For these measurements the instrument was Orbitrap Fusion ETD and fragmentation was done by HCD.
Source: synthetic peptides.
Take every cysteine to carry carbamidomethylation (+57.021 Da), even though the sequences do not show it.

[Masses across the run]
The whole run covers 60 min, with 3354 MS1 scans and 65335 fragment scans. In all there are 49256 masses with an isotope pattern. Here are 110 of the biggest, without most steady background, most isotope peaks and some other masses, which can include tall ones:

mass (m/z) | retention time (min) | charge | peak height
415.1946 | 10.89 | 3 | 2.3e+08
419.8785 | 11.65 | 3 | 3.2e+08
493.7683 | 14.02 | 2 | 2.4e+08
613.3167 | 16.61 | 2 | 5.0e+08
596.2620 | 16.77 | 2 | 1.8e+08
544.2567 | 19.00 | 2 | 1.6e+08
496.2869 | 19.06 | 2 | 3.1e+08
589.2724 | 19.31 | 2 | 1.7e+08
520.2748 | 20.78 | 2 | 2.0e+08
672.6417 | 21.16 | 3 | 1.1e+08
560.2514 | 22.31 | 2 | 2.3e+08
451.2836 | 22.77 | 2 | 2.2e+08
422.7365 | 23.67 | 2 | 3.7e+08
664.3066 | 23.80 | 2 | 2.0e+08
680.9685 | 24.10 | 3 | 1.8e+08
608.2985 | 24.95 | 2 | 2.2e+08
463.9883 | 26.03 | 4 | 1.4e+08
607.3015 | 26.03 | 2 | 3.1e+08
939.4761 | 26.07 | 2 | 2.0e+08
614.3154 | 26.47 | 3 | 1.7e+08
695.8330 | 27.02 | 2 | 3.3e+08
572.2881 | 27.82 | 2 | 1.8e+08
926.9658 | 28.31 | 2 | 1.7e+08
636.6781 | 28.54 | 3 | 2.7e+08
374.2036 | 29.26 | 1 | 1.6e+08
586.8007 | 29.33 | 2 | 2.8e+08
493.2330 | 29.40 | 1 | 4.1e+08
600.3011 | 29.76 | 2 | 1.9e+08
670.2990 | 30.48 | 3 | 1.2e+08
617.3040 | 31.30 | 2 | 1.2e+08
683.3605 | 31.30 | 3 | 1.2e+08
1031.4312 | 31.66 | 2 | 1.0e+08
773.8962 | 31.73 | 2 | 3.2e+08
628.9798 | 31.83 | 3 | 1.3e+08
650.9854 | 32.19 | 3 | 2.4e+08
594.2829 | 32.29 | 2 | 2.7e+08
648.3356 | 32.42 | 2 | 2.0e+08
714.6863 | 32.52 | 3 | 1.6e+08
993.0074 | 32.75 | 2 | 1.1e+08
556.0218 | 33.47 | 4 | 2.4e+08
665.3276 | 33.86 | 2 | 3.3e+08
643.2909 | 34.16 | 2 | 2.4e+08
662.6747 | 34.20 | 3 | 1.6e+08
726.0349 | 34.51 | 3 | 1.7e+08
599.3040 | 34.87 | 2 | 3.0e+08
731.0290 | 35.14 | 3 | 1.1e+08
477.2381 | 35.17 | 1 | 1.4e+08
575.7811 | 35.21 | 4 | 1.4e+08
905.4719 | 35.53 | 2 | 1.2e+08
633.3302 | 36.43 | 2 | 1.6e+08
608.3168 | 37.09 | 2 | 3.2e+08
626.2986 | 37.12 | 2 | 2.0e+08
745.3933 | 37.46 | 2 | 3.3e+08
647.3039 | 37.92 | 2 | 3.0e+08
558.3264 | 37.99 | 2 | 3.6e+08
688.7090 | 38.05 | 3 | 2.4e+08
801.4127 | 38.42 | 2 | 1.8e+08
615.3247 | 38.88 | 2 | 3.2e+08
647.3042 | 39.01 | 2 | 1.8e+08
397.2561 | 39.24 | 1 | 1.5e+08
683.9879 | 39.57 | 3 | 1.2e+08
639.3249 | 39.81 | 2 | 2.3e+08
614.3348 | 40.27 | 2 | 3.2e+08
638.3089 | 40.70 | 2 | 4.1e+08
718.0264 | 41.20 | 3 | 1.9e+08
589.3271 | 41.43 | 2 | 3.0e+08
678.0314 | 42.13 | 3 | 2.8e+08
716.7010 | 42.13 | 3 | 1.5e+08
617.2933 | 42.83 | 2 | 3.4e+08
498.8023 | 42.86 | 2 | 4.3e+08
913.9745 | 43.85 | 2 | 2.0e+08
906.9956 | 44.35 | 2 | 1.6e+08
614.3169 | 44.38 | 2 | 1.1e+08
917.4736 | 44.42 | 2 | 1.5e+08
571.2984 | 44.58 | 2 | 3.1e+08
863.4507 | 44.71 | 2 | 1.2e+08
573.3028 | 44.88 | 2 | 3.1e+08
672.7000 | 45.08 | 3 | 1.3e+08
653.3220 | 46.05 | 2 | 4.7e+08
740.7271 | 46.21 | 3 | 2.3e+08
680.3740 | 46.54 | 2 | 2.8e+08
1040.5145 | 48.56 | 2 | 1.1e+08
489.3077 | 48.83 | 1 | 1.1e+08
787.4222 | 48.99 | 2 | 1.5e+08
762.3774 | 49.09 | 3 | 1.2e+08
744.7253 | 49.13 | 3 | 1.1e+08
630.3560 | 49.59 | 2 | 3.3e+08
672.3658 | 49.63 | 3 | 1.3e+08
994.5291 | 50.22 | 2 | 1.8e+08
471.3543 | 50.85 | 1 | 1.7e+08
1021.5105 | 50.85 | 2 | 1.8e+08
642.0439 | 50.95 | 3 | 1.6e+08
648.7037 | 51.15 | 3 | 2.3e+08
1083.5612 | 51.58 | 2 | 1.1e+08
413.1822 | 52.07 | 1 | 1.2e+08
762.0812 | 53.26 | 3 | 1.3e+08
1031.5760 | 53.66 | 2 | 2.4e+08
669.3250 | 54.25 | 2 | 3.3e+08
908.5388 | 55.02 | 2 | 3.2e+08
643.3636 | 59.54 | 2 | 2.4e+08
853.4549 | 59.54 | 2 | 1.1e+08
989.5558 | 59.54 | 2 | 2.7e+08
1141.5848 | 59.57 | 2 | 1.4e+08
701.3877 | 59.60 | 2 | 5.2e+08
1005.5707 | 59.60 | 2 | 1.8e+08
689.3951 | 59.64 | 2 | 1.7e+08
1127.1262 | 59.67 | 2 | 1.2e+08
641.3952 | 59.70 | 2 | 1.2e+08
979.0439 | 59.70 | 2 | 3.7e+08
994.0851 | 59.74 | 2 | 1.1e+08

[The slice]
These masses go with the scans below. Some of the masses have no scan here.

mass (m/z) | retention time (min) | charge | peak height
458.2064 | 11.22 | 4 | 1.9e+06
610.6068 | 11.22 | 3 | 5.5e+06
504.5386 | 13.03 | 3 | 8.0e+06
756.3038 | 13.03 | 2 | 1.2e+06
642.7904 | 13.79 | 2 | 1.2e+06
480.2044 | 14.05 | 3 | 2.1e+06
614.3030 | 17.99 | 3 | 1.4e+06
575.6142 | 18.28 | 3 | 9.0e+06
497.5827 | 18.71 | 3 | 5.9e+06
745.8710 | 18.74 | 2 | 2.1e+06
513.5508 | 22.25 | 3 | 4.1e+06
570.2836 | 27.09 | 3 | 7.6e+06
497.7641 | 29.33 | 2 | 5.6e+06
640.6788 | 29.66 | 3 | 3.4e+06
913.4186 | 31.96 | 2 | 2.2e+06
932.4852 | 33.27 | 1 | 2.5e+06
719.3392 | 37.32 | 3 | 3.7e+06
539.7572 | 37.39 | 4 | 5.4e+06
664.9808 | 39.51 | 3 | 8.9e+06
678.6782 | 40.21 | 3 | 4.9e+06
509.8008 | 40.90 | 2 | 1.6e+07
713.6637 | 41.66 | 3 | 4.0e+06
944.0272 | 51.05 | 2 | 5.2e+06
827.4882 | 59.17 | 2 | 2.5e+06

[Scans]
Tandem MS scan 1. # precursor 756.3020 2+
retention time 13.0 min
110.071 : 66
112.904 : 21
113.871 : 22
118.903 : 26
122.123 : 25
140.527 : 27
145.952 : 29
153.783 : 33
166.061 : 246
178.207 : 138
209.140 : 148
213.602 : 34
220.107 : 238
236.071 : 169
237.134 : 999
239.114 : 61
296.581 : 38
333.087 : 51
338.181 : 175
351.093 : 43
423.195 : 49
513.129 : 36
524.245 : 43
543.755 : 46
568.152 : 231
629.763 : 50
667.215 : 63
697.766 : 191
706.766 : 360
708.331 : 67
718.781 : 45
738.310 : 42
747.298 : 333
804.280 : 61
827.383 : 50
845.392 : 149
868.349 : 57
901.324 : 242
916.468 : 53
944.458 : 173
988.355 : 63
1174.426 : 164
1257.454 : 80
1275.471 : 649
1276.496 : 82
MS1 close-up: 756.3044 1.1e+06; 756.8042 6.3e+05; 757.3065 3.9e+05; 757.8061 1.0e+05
Fragment assignments:
236.07,y2 +CG
351.09,y3 +D
568.15,y5 +CG
667.22,y6 +V
804.28,y7 +H
901.32,y8 +P
988.36,y9 +S
1174.43,y11 +GE
1275.47,y12 +T
706.77,y13²⁺ +H
237.13,b2 +VH
338.18,b3 +T
524.25,b5 +GE
708.33,b7 +SP
845.39,b8 +H
423.20,b8²⁺
944.46,b9 +V
718.78,b13²⁺
333.09,y3-H2O
1257.45,y12-H2O
697.77,y13-H2O²⁺
827.38,b8-H2O
543.76,b10-H2O²⁺
629.76,b12-H2O²⁺
209.14,a2
916.47,a9
747.30,precursor-H2O²⁺
239.11,int(HT)
110.07,imm(H)
Shortlist:
1. VHTGESPHVCGDCG | very high, 99%

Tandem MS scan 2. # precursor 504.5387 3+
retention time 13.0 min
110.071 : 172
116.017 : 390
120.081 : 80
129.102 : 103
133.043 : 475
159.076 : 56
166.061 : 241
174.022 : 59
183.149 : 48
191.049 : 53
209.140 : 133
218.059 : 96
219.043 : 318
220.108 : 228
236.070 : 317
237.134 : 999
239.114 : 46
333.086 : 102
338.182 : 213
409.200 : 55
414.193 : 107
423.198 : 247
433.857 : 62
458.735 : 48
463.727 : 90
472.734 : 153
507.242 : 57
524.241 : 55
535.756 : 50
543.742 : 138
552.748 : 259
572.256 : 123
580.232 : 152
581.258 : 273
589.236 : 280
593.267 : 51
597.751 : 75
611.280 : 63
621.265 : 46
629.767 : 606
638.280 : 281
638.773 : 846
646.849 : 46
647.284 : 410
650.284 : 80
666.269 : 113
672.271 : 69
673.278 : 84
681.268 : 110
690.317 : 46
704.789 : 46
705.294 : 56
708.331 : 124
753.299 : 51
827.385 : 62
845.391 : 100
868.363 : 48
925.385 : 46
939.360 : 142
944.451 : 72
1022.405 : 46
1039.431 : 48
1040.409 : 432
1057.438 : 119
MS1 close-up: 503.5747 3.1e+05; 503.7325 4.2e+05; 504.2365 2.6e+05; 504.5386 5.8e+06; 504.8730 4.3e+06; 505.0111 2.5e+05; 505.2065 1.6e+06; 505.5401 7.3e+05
Same neutral mass as scan 1, at another charge and at about the same time. Shared peaks include that scan's b2, b3, b5, b7, b8, b8²⁺, b9 and y2.
Fragment assignments:
236.07,y2 +CG
237.13,b2 +VH
338.18,b3 +T
524.24,b5 +GE
611.28,b6 +S
708.33,b7 +P
845.39,b8 +H
423.20,b8²⁺
944.45,b9 +V
472.73,b9²⁺
552.75,b10²⁺ +C
581.26,b11²⁺ +G
638.77,b12²⁺ +D
218.06,y2-H2O
333.09,y3-H2O
593.27,b6-H2O
690.32,b7-H2O
827.39,b8-H2O
414.19,b8-H2O²⁺
463.73,b9-H2O²⁺
543.74,b10-H2O²⁺
572.26,b11-H2O²⁺
629.77,b12-H2O²⁺
209.14,a2
159.08,int(TG)
239.11,int(HT)
666.27,int(PHVCGD)
110.07,imm(H)
133.04,imm(C(cam))
Shortlist:
1. VHTGESPHVCGDCG | very high, 99%

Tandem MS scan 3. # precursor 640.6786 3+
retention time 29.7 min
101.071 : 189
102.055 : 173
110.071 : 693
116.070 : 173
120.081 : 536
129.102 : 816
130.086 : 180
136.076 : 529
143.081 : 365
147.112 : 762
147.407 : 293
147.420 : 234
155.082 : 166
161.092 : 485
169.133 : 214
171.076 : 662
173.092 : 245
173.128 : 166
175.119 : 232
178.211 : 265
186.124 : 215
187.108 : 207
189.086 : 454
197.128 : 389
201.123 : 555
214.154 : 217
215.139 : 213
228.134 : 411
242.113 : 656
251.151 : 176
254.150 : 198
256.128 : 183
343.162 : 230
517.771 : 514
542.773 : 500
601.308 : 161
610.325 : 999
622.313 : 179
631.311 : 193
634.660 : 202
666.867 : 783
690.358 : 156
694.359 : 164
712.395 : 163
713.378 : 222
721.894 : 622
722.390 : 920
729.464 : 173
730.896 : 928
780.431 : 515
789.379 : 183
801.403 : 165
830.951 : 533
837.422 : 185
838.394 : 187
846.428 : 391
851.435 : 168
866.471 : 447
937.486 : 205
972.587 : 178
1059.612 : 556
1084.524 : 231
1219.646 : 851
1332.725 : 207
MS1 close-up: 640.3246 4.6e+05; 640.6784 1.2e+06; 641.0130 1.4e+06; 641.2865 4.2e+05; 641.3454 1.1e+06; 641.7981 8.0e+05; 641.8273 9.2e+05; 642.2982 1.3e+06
Fragment assignments:
147.11,y1 +K
729.46,y7
972.59,y10 +GSV
1059.61,y11 +S
1219.65,y12 +C
610.33,y12²⁺
1332.73,y13 +I
666.87,y13²⁺
730.90,y14²⁺ +Q
780.43,y15²⁺ +V
830.95,y16²⁺ +T
866.47,y17²⁺ +A
189.09,b2 +ST
129.10,y1-H2O
130.09,y1-NH3
721.89,y14-H2O²⁺
722.39,y14-NH3²⁺
171.08,b2-H2O
242.11,b3-H2O
343.16,b4-H2O
161.09,a2
155.08,int(TA-H2O)
173.09,int(TA)
173.13,int(TV-CO)
186.12,int(KG)
187.11,int(SV)
201.12,int(TV)
228.13,int(VQ)
101.07,imm(Q)
Shortlist:
1. STATVQICSGSVNLKGAVK | very high, 99%

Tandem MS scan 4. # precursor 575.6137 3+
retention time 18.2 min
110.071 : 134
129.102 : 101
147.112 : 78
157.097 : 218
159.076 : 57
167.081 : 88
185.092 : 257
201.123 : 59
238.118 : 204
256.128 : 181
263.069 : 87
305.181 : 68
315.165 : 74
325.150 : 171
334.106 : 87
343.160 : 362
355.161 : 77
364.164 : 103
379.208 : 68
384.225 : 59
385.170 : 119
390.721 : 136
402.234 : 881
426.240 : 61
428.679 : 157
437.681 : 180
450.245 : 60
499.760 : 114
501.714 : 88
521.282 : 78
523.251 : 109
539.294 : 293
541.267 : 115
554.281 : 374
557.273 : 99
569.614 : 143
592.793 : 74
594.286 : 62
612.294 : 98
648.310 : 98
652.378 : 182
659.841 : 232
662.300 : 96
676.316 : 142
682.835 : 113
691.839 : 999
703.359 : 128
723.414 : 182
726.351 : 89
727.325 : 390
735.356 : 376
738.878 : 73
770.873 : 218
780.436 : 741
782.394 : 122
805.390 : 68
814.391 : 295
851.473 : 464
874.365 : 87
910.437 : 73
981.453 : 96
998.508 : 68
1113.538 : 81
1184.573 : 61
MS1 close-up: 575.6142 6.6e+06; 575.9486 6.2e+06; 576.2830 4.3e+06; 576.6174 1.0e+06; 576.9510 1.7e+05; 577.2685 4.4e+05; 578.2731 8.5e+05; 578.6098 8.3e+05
Fragment assignments:
147.11,y1 +K
305.18,y3 +SA
402.23,y4 +P
539.29,y5 +H
652.38,y6 +L
723.41,y7 +A
780.44,y8 +G
390.72,y8²⁺
851.47,y9 +A
426.24,y9²⁺
998.51,y10 +M(+15.99)
499.76,y10²⁺
1113.54,y11 +D
557.27,y11²⁺
1184.57,y12 +A
592.79,y12²⁺
691.84,y14²⁺ +PT
735.36,y15²⁺ +S
770.87,y16²⁺ +A
814.39,y17²⁺ +S
185.09,b2 +PS
256.13,b3 +A
343.16,b4 +S
541.27,b6 +PT
612.29,b7 +A
727.33,b8 +D
874.37,b9 +M(+15.99)
662.30,b14²⁺
129.10,y1-H2O
201.12,y2-NH3
384.23,y4-H2O
521.28,y5-H2O
659.84,y14-CH4SO²⁺
682.84,y14-H2O²⁺
703.36,y15-CH4SO²⁺
726.35,y15-H2O²⁺
738.88,y16-CH4SO²⁺
782.39,y17-CH4SO²⁺
805.39,y17-H2O²⁺
167.08,b2-H2O
238.12,b3-H2O
325.15,b4-H2O
523.25,b6-H2O
594.29,b7-H2O
157.10,a2
315.17,a4
554.28,precursor-CH4SO³⁺
569.61,precursor-H2O³⁺
159.08,int(SA)
263.07,int(DM(+15.99))
334.11,int(ADM(+15.99))
379.21,int(GALH)
385.17,int(PTAD)
110.07,imm(H)
Shortlist:
1. PSASPTADM(+15.99)AGALHPSAK | very high, 99%

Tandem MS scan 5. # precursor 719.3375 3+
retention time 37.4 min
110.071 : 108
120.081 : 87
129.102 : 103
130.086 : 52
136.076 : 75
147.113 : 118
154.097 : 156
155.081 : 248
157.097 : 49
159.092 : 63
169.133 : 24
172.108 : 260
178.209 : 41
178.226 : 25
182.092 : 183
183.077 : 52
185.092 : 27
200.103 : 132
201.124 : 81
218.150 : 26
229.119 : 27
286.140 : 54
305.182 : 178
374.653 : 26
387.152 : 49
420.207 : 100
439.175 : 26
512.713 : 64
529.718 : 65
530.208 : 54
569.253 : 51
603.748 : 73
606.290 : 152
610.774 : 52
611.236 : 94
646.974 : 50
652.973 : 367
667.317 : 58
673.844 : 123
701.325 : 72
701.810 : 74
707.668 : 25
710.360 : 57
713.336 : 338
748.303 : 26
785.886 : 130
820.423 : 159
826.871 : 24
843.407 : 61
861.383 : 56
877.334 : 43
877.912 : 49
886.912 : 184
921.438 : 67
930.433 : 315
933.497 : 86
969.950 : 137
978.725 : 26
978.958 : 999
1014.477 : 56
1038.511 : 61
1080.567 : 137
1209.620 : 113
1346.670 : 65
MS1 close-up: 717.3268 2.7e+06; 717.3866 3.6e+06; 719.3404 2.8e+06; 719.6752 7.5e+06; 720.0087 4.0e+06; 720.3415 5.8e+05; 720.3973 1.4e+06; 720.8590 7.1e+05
Fragment assignments:
147.11,y1 +K
218.15,y2 +A
305.18,y3 +S
420.21,y4 +D
606.29,y5 +W
820.42,y7 +TL
933.50,y8 +L
1080.57,y9 +F
1209.62,y10 +E
1346.67,y11 +H
673.84,y11²⁺
785.89,y13²⁺ +SH
843.41,y14²⁺ +D
886.91,y15²⁺ +S
930.43,y16²⁺ +S
978.96,y17²⁺ +P
652.97,y17³⁺
1014.48,y18²⁺ +A
200.10,b2 +QA
969.95,b17²⁺
129.10,y1-H2O
130.09,y1-NH3
201.12,y2-NH3
877.91,y15-H2O²⁺
921.44,y16-H2O²⁺
182.09,b2-H2O
183.08,b2-NH3
529.72,b10-H2O²⁺
530.21,b10-NH3²⁺
603.75,b11-NH3²⁺
172.11,a2
713.34,precursor-H2O³⁺
157.10,int(PS-CO)
185.09,int(PS)
387.15,int(PSSD)
611.24,int(PSSDSH)
110.07,imm(H)
120.08,imm(F)
159.09,imm(W)
Shortlist:
1. QAPSSDSHHEFLTLWDSAK | very high, 99%

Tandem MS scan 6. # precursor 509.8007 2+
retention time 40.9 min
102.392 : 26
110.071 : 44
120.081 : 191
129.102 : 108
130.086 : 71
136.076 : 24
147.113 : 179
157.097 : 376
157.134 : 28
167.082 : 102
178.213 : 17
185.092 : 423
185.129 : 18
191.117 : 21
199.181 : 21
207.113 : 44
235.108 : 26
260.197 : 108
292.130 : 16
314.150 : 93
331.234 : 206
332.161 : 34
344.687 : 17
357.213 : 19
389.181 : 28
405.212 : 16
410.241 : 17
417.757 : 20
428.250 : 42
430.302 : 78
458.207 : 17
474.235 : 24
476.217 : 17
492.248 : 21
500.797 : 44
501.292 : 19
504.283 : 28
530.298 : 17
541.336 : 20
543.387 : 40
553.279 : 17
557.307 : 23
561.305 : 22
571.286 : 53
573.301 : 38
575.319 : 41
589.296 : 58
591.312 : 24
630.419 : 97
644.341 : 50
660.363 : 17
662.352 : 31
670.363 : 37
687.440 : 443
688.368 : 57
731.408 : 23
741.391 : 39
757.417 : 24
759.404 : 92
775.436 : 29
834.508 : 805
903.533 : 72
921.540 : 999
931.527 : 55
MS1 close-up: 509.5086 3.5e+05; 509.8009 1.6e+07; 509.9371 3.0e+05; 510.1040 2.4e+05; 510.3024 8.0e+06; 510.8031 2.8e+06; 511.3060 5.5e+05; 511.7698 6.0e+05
Fragment assignments:
147.11,y1 +K
260.20,y2 +L
331.23,y3 +A
430.30,y4 +V
543.39,y5 +L
630.42,y6 +S
687.44,y7 +G
834.51,y8 +F
417.76,y8²⁺
921.54,y9 +S
185.09,b2 +PS
332.16,b3 +F
389.18,b4 +G
476.22,b5 +S
589.30,b6 +L
688.37,b7 +V
759.40,b8 +A
129.10,y1-H2O
130.09,y1-NH3
903.53,y9-H2O
167.08,b2-H2O
314.15,b3-H2O
458.21,b5-H2O
571.29,b6-H2O
741.39,b8-H2O
157.10,a2
561.31,a6
660.36,a7
731.41,a8
500.80,precursor-H2O²⁺
501.29,precursor-NH3²⁺
157.13,int(AL-CO)
185.13,int(AL)
207.11,int(SF-CO)
235.11,int(SF)
292.13,int(SFG)
357.21,int(GSLV)
405.21,int(FGSL)
120.08,imm(F)
Shortlist:
1. PSFGSLVALK | very high, 99%

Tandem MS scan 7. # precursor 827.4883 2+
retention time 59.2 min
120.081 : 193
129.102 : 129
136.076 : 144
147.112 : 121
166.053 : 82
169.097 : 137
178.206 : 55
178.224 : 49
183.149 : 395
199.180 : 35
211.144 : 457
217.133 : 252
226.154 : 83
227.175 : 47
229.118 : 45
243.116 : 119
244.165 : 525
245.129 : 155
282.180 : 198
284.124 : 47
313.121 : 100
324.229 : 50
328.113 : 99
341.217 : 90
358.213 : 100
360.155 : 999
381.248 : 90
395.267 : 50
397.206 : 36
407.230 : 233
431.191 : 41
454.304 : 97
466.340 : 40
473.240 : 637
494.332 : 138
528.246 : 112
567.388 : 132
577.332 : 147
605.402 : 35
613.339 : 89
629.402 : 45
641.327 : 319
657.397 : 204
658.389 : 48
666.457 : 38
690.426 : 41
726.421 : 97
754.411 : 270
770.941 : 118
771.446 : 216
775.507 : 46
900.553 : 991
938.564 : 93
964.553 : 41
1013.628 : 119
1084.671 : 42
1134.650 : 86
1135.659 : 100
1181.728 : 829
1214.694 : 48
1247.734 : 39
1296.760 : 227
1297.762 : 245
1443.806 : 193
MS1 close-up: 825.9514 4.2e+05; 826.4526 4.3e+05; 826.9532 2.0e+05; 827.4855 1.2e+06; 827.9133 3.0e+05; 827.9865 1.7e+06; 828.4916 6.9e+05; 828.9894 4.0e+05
Fragment assignments:
147.11,y1 +K
244.17,y2 +P
407.23,y3 +Y
577.33,y5 +GI
690.43,y6 +L
900.55,y8 +PL
1013.63,y9 +I
1084.67,y10 +A
1181.73,y11 +P
1296.76,y12 +D
1443.81,y13 +F
770.94,y14²⁺ +P
211.14,b2 +IP
358.21,b3 +F
473.24,b4 +D
641.33,b6 +PA
754.41,b7 +I
964.55,b9 +PL
1134.65,b11 +LG
1247.73,b12 +I
129.10,y1-H2O
226.15,y2-H2O
183.15,a2
613.34,a6
726.42,a7
169.10,int(PA)
199.18,int(LL-CO)
217.13,int(PF-CO)
227.18,int(LL)
245.13,int(PF)
282.18,int(PAI)
284.12,int(DPA)
324.23,int(IPL)
360.16,int(PFD)
381.25,int(PLLG)
395.27,int(AIPL)
397.21,int(DPAI)
431.19,int(FDPA)
494.33,int(PLLGI)
528.25,int(PFDPA)
605.40,int(PAIPLL)
657.40,int(PLLGIY)
120.08,imm(F)
136.08,imm(Y)
771.45,y14²⁺ isotope
1135.66,b11 isotope
1297.76,y12 isotope
Shortlist:
1. IPFDPAIPLLGIYPK | very high, 99%

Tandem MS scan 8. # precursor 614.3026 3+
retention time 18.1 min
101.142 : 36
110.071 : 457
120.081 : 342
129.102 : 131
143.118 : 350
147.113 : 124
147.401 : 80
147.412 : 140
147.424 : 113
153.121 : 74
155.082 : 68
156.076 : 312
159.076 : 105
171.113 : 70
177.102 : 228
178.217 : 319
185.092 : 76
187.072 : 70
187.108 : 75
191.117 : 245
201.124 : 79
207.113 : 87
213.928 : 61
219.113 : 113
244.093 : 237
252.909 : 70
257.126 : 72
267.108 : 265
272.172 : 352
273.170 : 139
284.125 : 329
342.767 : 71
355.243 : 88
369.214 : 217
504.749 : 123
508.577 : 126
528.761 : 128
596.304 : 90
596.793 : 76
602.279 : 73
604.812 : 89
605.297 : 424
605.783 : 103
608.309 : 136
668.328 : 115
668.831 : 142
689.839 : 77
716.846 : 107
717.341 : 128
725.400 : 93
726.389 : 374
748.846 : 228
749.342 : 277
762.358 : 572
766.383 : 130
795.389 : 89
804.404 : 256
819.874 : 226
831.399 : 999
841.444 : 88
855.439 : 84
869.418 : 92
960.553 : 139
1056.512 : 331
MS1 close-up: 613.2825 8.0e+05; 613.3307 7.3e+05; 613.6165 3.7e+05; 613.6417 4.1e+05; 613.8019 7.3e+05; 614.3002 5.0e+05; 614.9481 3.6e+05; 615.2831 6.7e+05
Fragment assignments: none
Shortlist: none found

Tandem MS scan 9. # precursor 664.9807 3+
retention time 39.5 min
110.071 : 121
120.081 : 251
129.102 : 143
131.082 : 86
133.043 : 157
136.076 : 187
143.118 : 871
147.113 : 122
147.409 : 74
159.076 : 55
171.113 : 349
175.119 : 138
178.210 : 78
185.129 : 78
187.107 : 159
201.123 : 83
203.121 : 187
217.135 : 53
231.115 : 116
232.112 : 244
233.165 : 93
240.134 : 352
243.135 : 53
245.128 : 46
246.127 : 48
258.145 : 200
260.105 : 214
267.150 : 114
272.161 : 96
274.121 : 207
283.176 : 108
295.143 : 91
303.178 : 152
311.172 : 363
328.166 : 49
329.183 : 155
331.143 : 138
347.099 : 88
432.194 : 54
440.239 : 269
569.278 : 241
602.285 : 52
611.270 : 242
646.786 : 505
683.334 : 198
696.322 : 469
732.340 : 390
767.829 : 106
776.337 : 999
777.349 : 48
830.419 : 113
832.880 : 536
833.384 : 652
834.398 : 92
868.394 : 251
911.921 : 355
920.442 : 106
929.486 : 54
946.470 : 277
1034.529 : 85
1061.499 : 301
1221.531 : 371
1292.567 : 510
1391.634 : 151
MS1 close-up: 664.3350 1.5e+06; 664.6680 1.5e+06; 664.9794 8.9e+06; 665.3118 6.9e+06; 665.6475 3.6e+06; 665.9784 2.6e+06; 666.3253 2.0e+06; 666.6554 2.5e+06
Fragment assignments:
175.12,y1 +R
303.18,y2 +Q
440.24,y3 +H
569.28,y4 +E
732.34,y5 +Y
833.38,y6 +T
946.47,y7 +L
1061.50,y8 +D
1221.53,y9 +C
611.27,y9²⁺
1292.57,y10 +A
646.79,y10²⁺
1391.63,y11 +V
696.32,y11²⁺
776.34,y12²⁺ +C
832.88,y13²⁺ +L
868.39,y14²⁺ +A
911.92,y15²⁺ +S
171.11,b2 +LG
258.15,b3 +S
329.18,b4 +A
767.83,y12-NH3²⁺
240.13,b3-H2O
311.17,b4-H2O
143.12,a2
131.08,int(SA-CO)
159.08,int(SA)
185.13,int(AL)
232.11,int(CV-CO)
246.13,int(LC-CO)
260.11,int(CV)
272.16,int(SAL)
274.12,int(LC)
331.14,int(CVA)
347.10,int(ACD)
432.19,int(SALC)
110.07,imm(H)
133.04,imm(C(cam))
136.08,imm(Y)
834.40,y6 isotope
Shortlist:
1. LGSALCVACDLTYEHQR | very high, 99%

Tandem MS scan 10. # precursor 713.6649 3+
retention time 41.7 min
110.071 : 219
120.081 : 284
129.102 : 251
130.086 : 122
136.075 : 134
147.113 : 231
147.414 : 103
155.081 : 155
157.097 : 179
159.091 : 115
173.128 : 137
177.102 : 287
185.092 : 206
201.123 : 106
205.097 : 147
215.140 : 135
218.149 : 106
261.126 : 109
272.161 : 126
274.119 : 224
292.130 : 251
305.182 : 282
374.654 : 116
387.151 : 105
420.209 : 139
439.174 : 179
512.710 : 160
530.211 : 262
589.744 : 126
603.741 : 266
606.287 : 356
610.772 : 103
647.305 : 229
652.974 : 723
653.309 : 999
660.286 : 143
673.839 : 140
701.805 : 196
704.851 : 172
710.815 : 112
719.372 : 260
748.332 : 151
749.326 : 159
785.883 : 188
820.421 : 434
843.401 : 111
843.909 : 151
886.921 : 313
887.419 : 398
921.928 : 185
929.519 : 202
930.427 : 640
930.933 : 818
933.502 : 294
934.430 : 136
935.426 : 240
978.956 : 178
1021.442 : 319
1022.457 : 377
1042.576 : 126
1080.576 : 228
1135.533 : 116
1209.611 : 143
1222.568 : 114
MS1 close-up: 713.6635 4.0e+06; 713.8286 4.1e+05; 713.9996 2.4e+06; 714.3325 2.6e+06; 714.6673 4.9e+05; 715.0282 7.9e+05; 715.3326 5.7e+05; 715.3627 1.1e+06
Against scan 5, the neutral mass is about 17.02 Da lighter. The peaks in common include that scan's y10, y11²⁺, y13²⁺, y14²⁺, y15²⁺, y16²⁺, y17²⁺ and y17³⁺.
Fragment assignments:
147.11,y1 +K
218.15,y2 +A
305.18,y3 +S
420.21,y4 +D
606.29,y5 +W
719.37,y6 +L
820.42,y7 +T
933.50,y8 +L
1080.58,y9 +F
1209.61,y10 +E
673.84,y11²⁺ +H
785.88,y13²⁺ +SH
843.40,y14²⁺ +D
886.92,y15²⁺ +S
930.43,y16²⁺ +S
978.96,y17²⁺ +P
652.97,y17³⁺
530.21,b10²⁺
603.74,b11²⁺ +F
660.29,b12²⁺ +L
710.82,b13²⁺ +T
129.10,y1-H2O
130.09,y1-NH3
201.12,y2-NH3
921.93,y16-NH3²⁺
701.81,b13-H2O²⁺
155.08,a2
157.10,int(PS-CO)
185.09,int(PS)
215.14,int(LT)
387.15,int(PSSD)
110.07,imm(H)
120.08,imm(F)
159.09,imm(W)
653.31,y17³⁺ isotope
843.91,y14²⁺ isotope
887.42,y15²⁺ isotope
930.93,y16²⁺ isotope
Shortlist:
1. (-17.03)-QAPSSDSHHEFLTLWDSAK | very high, 99%

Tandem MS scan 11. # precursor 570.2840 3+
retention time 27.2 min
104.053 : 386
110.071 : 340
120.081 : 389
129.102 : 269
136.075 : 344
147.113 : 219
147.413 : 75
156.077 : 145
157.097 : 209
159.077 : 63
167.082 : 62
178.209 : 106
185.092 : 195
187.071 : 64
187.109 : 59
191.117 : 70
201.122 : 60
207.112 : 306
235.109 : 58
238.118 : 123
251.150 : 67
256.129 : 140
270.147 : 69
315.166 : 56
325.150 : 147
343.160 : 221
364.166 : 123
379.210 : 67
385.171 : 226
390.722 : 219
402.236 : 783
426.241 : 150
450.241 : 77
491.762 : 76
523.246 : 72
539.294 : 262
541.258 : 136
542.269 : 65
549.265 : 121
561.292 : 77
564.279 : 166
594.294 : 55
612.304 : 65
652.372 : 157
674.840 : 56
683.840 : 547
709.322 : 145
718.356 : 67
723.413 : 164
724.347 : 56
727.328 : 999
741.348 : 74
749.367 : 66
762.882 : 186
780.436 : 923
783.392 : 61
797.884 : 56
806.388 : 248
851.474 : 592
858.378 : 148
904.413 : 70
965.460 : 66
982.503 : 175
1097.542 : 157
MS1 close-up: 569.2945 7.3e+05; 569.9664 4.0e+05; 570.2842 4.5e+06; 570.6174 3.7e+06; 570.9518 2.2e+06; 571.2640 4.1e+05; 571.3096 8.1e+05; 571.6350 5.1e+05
Compared with scan 4, this peptide measures about 15.99 Da lighter. Recurring here: scan 4's y4, y5, y6, y7, y8, y8²⁺, y9 and y9²⁺. Shifted by that mass, divided by the ion's charge: that scan's b9 to 858.38, y10 to 982.50, y10²⁺ to 491.76, y11 to 1097.54, y11²⁺ to 549.27.
Fragment assignments:
147.11,y1 +K
402.24,y4 +PSA
539.29,y5 +H
270.15,y5²⁺
652.37,y6 +L
723.41,y7 +A
780.44,y8 +G
390.72,y8²⁺
851.47,y9 +A
426.24,y9²⁺
982.50,y10 +M
491.76,y10²⁺
1097.54,y11 +D
549.27,y11²⁺
683.84,y14²⁺ +PTA
762.88,y16²⁺ +AS
806.39,y17²⁺ +S
185.09,b2 +PS
256.13,b3 +A
343.16,b4 +S
541.26,b6 +PT
612.30,b7 +A
727.33,b8 +D
858.38,b9 +M
129.10,y1-H2O
201.12,y2-NH3
674.84,y14-H2O²⁺
718.36,y15-H2O²⁺
797.88,y17-NH3²⁺
167.08,b2-H2O
238.12,b3-H2O
325.15,b4-H2O
523.25,b6-H2O
594.29,b7-H2O
709.32,b8-H2O
157.10,a2
315.17,a4
564.28,precursor-H2O³⁺
159.08,int(SA)
187.07,int(AD)
251.15,int(LH)
379.21,int(GALH)
385.17,int(PTAD)
104.05,imm(M)
110.07,imm(H)
542.27,b6 isotope
Shortlist:
1. PSASPTADMAGALHPSAK | very high, 99%

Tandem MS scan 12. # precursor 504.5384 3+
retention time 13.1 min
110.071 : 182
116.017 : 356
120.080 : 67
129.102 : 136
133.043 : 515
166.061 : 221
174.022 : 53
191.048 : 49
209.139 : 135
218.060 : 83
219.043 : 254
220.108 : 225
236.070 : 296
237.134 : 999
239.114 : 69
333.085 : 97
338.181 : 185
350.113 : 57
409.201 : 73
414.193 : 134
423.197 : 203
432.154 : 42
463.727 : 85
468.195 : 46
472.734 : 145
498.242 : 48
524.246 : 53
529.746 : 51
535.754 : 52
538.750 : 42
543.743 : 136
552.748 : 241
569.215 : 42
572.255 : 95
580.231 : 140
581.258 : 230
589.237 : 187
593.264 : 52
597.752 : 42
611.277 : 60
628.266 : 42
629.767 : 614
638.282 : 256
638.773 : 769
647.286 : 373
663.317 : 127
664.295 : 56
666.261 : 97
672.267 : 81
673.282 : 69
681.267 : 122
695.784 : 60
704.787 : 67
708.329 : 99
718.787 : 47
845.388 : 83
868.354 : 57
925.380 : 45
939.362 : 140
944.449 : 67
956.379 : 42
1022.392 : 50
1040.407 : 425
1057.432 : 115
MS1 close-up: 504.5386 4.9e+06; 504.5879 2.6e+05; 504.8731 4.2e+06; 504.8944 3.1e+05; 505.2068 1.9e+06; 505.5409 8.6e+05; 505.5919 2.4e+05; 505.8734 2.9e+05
The same precursor as scan 2 and at about the same time. The peaks in common include scan 2's b8, b8²⁺, b9, b9²⁺, b10²⁺, b11²⁺, b12²⁺ and y2.
Fragment assignments:
236.07,y2 +CG
237.13,b2 +VH
338.18,b3 +T
524.25,b5 +GE
611.28,b6 +S
708.33,b7 +P
845.39,b8 +H
423.20,b8²⁺
944.45,b9 +V
472.73,b9²⁺
552.75,b10²⁺ +C
581.26,b11²⁺ +G
638.77,b12²⁺ +D
718.79,b13²⁺ +C
218.06,y2-H2O
333.09,y3-H2O
593.26,b6-H2O
414.19,b8-H2O²⁺
463.73,b9-H2O²⁺
543.74,b10-H2O²⁺
572.26,b11-H2O²⁺
629.77,b12-H2O²⁺
209.14,a2
239.11,int(HT)
432.15,int(VCGD)
666.26,int(PHVCGD)
110.07,imm(H)
133.04,imm(C(cam))
Shortlist:
1. VHTGESPHVCGDCG | very high, 99%

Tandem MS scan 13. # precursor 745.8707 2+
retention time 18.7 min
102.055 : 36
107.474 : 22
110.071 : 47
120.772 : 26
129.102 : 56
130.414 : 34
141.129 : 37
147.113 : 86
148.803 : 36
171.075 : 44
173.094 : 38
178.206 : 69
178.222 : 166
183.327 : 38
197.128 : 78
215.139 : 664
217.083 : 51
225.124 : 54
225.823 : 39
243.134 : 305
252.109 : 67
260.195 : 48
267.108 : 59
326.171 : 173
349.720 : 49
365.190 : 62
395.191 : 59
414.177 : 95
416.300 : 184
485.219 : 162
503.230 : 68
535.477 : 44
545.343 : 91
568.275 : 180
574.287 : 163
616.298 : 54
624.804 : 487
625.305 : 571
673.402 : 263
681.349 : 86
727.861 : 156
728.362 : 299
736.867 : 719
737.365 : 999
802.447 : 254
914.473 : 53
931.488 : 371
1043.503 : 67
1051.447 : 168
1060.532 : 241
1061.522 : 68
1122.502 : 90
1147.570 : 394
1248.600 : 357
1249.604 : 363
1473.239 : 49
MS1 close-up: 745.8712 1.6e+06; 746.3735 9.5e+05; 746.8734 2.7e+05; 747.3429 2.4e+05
Fragment assignments:
147.11,y1 +K
260.20,y2 +L
416.30,y3 +R
545.34,y4 +E
673.40,y5 +Q
802.45,y6 +E
931.49,y7 +E
1060.53,y8 +E
1147.57,y9 +S
574.29,y9²⁺
1248.60,y10 +T
624.80,y10²⁺
681.35,y11²⁺ +L
243.13,b2 +EL
129.10,y1-H2O
914.47,y7-NH3
1043.50,y8-NH3
225.12,b2-H2O
326.17,b3-H2O
102.06,a1
215.14,a2
736.87,precursor-H2O²⁺
737.37,precursor-NH3²⁺
217.08,int(SE)
625.31,y10²⁺ isotope
1061.52,y8 isotope
1249.60,y10 isotope
Shortlist:
1. ELTSEEEQERLK | very high, 99%

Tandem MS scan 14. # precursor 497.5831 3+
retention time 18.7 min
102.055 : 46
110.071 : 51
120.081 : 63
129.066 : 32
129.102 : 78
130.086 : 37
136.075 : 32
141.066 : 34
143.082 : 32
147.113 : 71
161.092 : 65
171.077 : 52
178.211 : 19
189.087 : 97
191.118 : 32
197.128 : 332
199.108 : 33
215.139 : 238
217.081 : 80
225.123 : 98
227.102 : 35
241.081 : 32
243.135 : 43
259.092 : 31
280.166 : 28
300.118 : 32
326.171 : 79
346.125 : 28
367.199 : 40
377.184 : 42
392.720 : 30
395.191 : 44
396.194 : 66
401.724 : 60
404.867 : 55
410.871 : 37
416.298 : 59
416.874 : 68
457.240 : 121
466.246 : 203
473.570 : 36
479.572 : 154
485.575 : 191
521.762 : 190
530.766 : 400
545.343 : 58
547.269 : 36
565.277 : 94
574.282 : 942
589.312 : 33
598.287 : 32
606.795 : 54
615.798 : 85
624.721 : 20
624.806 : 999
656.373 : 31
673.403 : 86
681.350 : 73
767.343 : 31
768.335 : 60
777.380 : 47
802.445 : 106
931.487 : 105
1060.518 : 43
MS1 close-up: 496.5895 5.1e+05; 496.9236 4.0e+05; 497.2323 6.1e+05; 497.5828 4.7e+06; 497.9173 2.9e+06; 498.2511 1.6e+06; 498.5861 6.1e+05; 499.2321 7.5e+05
Same neutral mass as scan 13, in a different charge state and at about the same time. Recurring here: scan 13's y4, y5, y6, y7, y8, y9²⁺, y10²⁺ and y11²⁺.
Fragment assignments:
147.11,y1 +K
416.30,y3 +RL
545.34,y4 +E
673.40,y5 +Q
802.45,y6 +E
401.72,y6²⁺
931.49,y7 +E
466.25,y7²⁺
1060.52,y8 +E
530.77,y8²⁺
574.28,y9²⁺ +S
624.81,y10²⁺ +T
416.87,y10³⁺
681.35,y11²⁺ +L
243.14,b2 +EL
129.10,y1-H2O
130.09,y1-NH3
656.37,y5-NH3
392.72,y6-H2O²⁺
457.24,y7-H2O²⁺
521.76,y8-H2O²⁺
565.28,y9-H2O²⁺
615.80,y10-H2O²⁺
225.12,b2-H2O
326.17,b3-H2O
102.06,a1
215.14,a2
161.09,int(TS-CO)
171.08,int(TS-H2O)
189.09,int(TS)
217.08,int(SE)
241.08,int(EE-H2O)
259.09,int(EE)
346.13,int(SEE)
Shortlist:
1. ELTSEEEQERLK | very high, 99%

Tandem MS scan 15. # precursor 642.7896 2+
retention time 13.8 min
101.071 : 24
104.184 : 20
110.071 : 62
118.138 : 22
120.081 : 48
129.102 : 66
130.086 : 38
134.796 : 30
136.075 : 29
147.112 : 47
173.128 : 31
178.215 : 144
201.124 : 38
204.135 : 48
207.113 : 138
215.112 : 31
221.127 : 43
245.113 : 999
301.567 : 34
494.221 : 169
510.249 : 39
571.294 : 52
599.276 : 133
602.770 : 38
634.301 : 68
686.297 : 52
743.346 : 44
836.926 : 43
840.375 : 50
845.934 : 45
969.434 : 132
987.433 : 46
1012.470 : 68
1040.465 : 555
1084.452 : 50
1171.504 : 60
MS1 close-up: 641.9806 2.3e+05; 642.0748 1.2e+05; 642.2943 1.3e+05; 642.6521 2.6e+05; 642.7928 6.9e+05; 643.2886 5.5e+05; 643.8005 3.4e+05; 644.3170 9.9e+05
Fragment assignments:
245.11,y2 +PE
686.30,y7
1084.45,y11
1171.50,y12 +S
201.12,b2 +LS
599.28,b6
840.38,b9 +PGS
969.43,b10 +E
1040.47,b11 +A
173.13,a2
1012.47,a11
110.07,imm(H)
Shortlist:
1. LSSSSHPGSEAPE | very high, 99%

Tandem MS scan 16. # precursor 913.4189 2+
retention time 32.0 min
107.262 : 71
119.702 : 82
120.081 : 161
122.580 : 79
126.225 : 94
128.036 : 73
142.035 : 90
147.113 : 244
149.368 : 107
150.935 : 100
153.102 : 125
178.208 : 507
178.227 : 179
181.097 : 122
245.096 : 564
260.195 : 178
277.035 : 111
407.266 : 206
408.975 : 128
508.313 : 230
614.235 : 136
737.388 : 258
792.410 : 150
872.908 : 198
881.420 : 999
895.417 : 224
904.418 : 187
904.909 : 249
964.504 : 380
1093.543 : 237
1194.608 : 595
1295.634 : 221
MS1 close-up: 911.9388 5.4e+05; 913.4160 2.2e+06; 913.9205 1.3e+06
Fragment assignments:
147.11,y1 +K
260.20,y2 +I
407.27,y3 +F
508.31,y4 +T
737.39,y6 +ND
964.50,y8 +NI
1093.54,y9 +E
1194.61,y10 +T
1295.63,y11 +T
245.10,b2 +PM(+15.99)
181.10,b2-CH4SO
614.24,b6-H2O
881.42,precursor-CH4SO²⁺
904.42,precursor-H2O²⁺
904.91,precursor-NH3²⁺
120.08,imm(F)
Shortlist:
1. PM(+15.99)DGNTTENINDTFIK | very high, 99%

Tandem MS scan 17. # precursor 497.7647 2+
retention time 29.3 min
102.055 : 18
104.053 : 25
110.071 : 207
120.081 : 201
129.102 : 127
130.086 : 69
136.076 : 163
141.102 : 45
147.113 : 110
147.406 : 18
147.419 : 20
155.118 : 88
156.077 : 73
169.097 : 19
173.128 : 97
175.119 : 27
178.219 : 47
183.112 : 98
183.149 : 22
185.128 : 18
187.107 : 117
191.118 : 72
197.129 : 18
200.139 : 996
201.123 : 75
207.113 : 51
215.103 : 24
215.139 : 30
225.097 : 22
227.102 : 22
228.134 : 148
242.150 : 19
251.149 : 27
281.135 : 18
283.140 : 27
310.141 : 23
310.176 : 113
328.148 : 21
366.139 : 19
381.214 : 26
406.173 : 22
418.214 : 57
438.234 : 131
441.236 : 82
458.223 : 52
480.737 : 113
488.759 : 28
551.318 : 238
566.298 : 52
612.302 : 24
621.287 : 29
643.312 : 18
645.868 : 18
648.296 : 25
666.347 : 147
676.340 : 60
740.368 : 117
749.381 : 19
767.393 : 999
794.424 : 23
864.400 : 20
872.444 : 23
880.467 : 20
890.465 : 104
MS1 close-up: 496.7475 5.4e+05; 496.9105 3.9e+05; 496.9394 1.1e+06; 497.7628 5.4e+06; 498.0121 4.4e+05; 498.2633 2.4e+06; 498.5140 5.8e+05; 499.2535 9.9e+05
Fragment assignments:
147.11,y1 +K
310.18,y2 +Y
381.21,y3 +A
438.23,y4 +G
551.32,y5 +L
666.35,y6 +D
767.39,y7 +T
228.13,b2 +NI
129.10,y1-H2O
130.09,y1-NH3
749.38,y7-H2O
200.14,a2
488.76,precursor-H2O²⁺
197.13,int(IT-H2O)
215.14,int(IT)
242.15,int(LGA)
136.08,imm(Y)
Shortlist:
1. NITDLGAYK | very high, 99%

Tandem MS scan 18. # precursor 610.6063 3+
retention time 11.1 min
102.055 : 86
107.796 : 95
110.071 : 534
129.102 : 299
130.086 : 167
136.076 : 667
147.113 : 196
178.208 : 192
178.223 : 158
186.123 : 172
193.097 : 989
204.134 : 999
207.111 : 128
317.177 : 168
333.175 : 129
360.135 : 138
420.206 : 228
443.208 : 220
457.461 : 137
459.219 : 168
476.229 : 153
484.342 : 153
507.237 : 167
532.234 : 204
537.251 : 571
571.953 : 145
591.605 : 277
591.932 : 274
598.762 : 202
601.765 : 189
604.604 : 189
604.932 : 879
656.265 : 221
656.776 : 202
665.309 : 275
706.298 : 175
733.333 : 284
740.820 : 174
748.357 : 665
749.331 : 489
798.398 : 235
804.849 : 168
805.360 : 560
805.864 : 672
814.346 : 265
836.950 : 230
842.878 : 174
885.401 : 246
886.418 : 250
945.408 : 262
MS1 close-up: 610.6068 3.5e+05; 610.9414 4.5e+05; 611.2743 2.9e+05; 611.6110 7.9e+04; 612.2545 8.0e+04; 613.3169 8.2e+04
Fragment assignments:
147.11,y1 +K
204.13,y2 +G
333.18,y3 +E
420.21,y4 +S
748.36,y7 +NDV
885.40,y8 +H
443.21,y8²⁺
507.24,y9²⁺ +Q
733.33,y13²⁺
805.36,y15²⁺ +GS
537.25,y15³⁺
591.61,y16³⁺ +Y
945.41,b9
598.76,b11²⁺ +HN
656.27,b12²⁺ +D
749.33,b14²⁺ +VS
129.10,y1-H2O
130.09,y1-NH3
186.12,y2-H2O
740.82,b14-NH3²⁺
804.85,b15-H2O²⁺
193.10,a2
604.60,precursor-H2O³⁺
604.93,precursor-NH3³⁺
102.06,imm(E)
110.07,imm(H)
136.08,imm(Y)
591.93,y16³⁺ isotope
656.78,b12²⁺ isotope
805.86,y15²⁺ isotope
886.42,y8 isotope
Shortlist:
1. GYGSHSEVQHNDVSEGK | very high, 99%

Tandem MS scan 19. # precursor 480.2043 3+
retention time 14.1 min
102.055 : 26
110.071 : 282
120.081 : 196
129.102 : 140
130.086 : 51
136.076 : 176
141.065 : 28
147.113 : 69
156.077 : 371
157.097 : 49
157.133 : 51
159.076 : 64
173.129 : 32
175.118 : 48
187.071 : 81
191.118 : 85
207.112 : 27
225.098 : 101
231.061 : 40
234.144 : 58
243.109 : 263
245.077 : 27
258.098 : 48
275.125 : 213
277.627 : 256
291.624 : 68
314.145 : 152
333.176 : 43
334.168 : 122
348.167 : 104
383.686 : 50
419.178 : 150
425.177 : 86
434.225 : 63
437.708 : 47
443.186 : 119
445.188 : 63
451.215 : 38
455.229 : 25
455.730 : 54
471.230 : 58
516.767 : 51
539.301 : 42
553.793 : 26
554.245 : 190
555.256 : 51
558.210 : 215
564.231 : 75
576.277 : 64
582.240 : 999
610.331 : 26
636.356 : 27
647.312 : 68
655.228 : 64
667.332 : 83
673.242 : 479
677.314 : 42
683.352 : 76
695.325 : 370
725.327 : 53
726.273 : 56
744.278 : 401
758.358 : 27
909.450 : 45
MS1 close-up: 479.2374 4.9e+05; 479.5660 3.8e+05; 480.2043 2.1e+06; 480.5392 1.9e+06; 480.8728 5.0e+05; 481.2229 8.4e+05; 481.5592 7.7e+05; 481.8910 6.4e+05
Fragment assignments:
156.08,y1 +H
243.11,y2 +S
314.15,y3 +A
443.19,y4 +E
558.21,y5 +D
673.24,y6 +D
744.28,y7 +A
275.13,b2 +HH
419.18,b4 +SG
582.24,b5 +Y
291.62,b5²⁺
695.33,b6 +L
348.17,b6²⁺
383.69,b7²⁺ +A
225.10,y2-H2O
425.18,y4-H2O
655.23,y6-H2O
726.27,y7-H2O
564.23,b5-H2O
677.31,b6-H2O
554.25,a5
667.33,a6
141.07,int(AS-H2O)
159.08,int(AS)
187.07,int(AD)
231.06,int(DD)
245.08,int(DE)
445.19,int(HSGY)
102.06,imm(E)
110.07,imm(H)
136.08,imm(Y)
555.26,a5 isotope
Shortlist:
1. HHSGYLADDEASH | very high, 99%

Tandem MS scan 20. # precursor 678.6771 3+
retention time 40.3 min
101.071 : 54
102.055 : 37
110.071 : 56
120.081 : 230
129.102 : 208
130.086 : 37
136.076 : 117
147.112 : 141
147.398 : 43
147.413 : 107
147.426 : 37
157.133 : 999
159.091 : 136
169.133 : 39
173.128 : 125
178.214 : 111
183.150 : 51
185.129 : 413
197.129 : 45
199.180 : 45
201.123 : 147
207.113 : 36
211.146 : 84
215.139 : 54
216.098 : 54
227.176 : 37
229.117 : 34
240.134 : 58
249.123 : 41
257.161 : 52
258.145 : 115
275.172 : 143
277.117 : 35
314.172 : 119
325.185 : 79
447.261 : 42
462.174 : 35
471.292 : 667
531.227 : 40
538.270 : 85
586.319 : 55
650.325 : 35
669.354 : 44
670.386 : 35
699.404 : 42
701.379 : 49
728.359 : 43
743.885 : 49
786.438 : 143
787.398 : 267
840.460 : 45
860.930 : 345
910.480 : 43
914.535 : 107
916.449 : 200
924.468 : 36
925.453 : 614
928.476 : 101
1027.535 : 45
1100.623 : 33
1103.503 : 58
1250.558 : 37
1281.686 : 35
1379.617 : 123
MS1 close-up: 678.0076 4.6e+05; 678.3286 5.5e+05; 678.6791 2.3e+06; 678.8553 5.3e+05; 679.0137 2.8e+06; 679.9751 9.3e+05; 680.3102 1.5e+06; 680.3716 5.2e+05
Fragment assignments:
147.11,y1 +K
275.17,y2 +Q
471.29,y4 +PV
586.32,y5 +D
699.40,y6 +L
786.44,y7 +S
914.54,y8 +K
743.89,y12²⁺
787.40,y13²⁺ +S
860.93,y14²⁺ +F
925.45,y15²⁺ +E
185.13,b2 +AI
314.17,b3 +E
129.10,y1-H2O
130.09,y1-NH3
257.16,y2-H2O
258.15,y2-NH3
916.45,y15-H2O²⁺
157.13,a2
169.13,int(PV-CO)
173.13,int(SL-CO)
197.13,int(PV)
201.12,int(SL)
216.10,int(SQ)
229.12,int(LD)
249.12,int(EF-CO)
277.12,int(EF)
325.19,int(PVQ)
101.07,imm(Q)
102.06,imm(E)
120.08,imm(F)
159.09,imm(W)
Shortlist:
1. AIEFSQEEWKSLDPVQK | very high, 99%

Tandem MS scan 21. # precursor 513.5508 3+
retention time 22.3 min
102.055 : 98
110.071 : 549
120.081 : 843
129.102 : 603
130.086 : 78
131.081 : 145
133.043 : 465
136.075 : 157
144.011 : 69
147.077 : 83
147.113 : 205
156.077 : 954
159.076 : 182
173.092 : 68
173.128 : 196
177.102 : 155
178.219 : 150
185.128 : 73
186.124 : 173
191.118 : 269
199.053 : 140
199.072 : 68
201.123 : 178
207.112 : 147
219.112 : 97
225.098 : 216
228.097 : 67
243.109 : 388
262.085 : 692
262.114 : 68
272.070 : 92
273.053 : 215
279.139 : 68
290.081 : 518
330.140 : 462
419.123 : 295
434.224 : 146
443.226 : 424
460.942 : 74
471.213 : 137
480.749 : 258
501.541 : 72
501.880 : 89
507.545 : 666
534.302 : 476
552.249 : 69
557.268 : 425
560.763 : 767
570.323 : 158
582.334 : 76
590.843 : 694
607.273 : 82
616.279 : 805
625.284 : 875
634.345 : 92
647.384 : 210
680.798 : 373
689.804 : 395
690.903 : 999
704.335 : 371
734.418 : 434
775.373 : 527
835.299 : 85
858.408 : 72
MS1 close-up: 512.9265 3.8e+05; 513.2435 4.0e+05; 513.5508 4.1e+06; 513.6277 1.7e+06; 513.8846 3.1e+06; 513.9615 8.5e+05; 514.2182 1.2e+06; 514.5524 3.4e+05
Fragment assignments:
156.08,y1 +H
243.11,y2 +S
330.14,y3 +S
443.23,y4 +L
557.27,y5 +N
279.14,y5²⁺
704.34,y6 +F
775.37,y7 +A
480.75,y9²⁺ +GK
560.76,y10²⁺ +C
625.28,y11²⁺ +E
689.80,y12²⁺ +E
290.08,b2 +CE
419.12,b3 +E
225.10,y2-H2O
552.25,y10-NH3²⁺
616.28,y11-H2O²⁺
680.80,y12-H2O²⁺
272.07,b2-H2O
133.04,a1
262.09,a2
507.55,precursor-H2O³⁺
173.13,int(LS-CO)
186.12,int(GK)
191.12,int(AF-CO)
201.12,int(LS)
219.11,int(AF)
262.11,int(FN)
102.06,imm(E)
110.07,imm(H)
120.08,imm(F)
Shortlist:
1. CEECGKAFNLSSH | very high, 99%

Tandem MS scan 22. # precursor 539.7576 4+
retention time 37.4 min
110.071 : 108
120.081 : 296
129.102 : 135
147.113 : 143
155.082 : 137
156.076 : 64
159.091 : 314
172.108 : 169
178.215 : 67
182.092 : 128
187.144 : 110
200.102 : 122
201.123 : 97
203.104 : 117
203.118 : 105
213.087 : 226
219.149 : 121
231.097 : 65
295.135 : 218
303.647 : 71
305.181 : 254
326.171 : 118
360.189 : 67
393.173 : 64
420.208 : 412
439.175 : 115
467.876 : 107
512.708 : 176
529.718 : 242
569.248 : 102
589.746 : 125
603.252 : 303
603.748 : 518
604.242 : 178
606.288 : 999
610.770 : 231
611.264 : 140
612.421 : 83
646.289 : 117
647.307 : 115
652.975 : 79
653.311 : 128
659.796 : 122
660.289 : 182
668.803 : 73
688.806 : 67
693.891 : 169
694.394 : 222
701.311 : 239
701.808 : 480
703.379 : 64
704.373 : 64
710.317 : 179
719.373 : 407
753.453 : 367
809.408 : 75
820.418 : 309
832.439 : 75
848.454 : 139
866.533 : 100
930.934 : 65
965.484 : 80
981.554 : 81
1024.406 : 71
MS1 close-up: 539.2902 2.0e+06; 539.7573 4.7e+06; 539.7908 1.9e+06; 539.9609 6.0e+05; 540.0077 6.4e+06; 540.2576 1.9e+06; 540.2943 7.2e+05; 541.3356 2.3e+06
Same neutral mass as scan 5, at another charge and at about the same time. The peaks in common include scan 5's b2, y1, y3, y4, y5, y7 and y17³⁺.
Fragment assignments:
147.11,y1 +K
305.18,y3 +SA
420.21,y4 +D
606.29,y5 +W
303.65,y5²⁺
719.37,y6 +L
360.19,y6²⁺
820.42,y7 +T
652.98,y17³⁺
200.10,b2 +QA
668.80,b12²⁺
129.10,y1-H2O
201.12,y2-NH3
295.14,y5-NH3²⁺
182.09,b2-H2O
529.72,b10-H2O²⁺
603.25,b11-H2O²⁺
603.75,b11-NH3²⁺
659.80,b12-H2O²⁺
660.29,b12-NH3²⁺
710.32,b13-H2O²⁺
172.11,a2
110.07,imm(H)
120.08,imm(F)
159.09,imm(W)
604.24,b11-NH3²⁺ isotope
653.31,y17³⁺ isotope
Shortlist:
1. QAPSSDSHHEFLTLWDSAK | high, 90%

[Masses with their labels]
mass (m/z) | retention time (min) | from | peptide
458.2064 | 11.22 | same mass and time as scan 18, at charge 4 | GYGSHSEVQHNDVSEGK
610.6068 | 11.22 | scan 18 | GYGSHSEVQHNDVSEGK
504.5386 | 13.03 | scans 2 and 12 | VHTGESPHVCGDCG
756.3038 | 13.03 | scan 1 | VHTGESPHVCGDCG
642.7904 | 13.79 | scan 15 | LSSSSHPGSEAPE
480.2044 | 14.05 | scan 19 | HHSGYLADDEASH
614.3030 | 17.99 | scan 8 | unknown
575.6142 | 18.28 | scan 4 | PSASPTADM(+15.99)AGALHPSAK
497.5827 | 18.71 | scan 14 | ELTSEEEQERLK
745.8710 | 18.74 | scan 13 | ELTSEEEQERLK
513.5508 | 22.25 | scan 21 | CEECGKAFNLSSH
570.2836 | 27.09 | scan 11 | PSASPTADMAGALHPSAK
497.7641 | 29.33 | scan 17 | NITDLGAYK
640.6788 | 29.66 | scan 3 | STATVQICSGSVNLKGAVK
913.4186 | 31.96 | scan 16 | PM(+15.99)DGNTTENINDTFIK
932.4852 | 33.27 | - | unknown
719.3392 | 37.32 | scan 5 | QAPSSDSHHEFLTLWDSAK
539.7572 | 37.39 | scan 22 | QAPSSDSHHEFLTLWDSAK
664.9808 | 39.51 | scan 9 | LGSALCVACDLTYEHQR
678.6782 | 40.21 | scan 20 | AIEFSQEEWKSLDPVQK
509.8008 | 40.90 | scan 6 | PSFGSLVALK
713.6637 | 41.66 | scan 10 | (-17.03)-QAPSSDSHHEFLTLWDSAK
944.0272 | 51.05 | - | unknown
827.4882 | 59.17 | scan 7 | IPFDPAIPLLGIYPK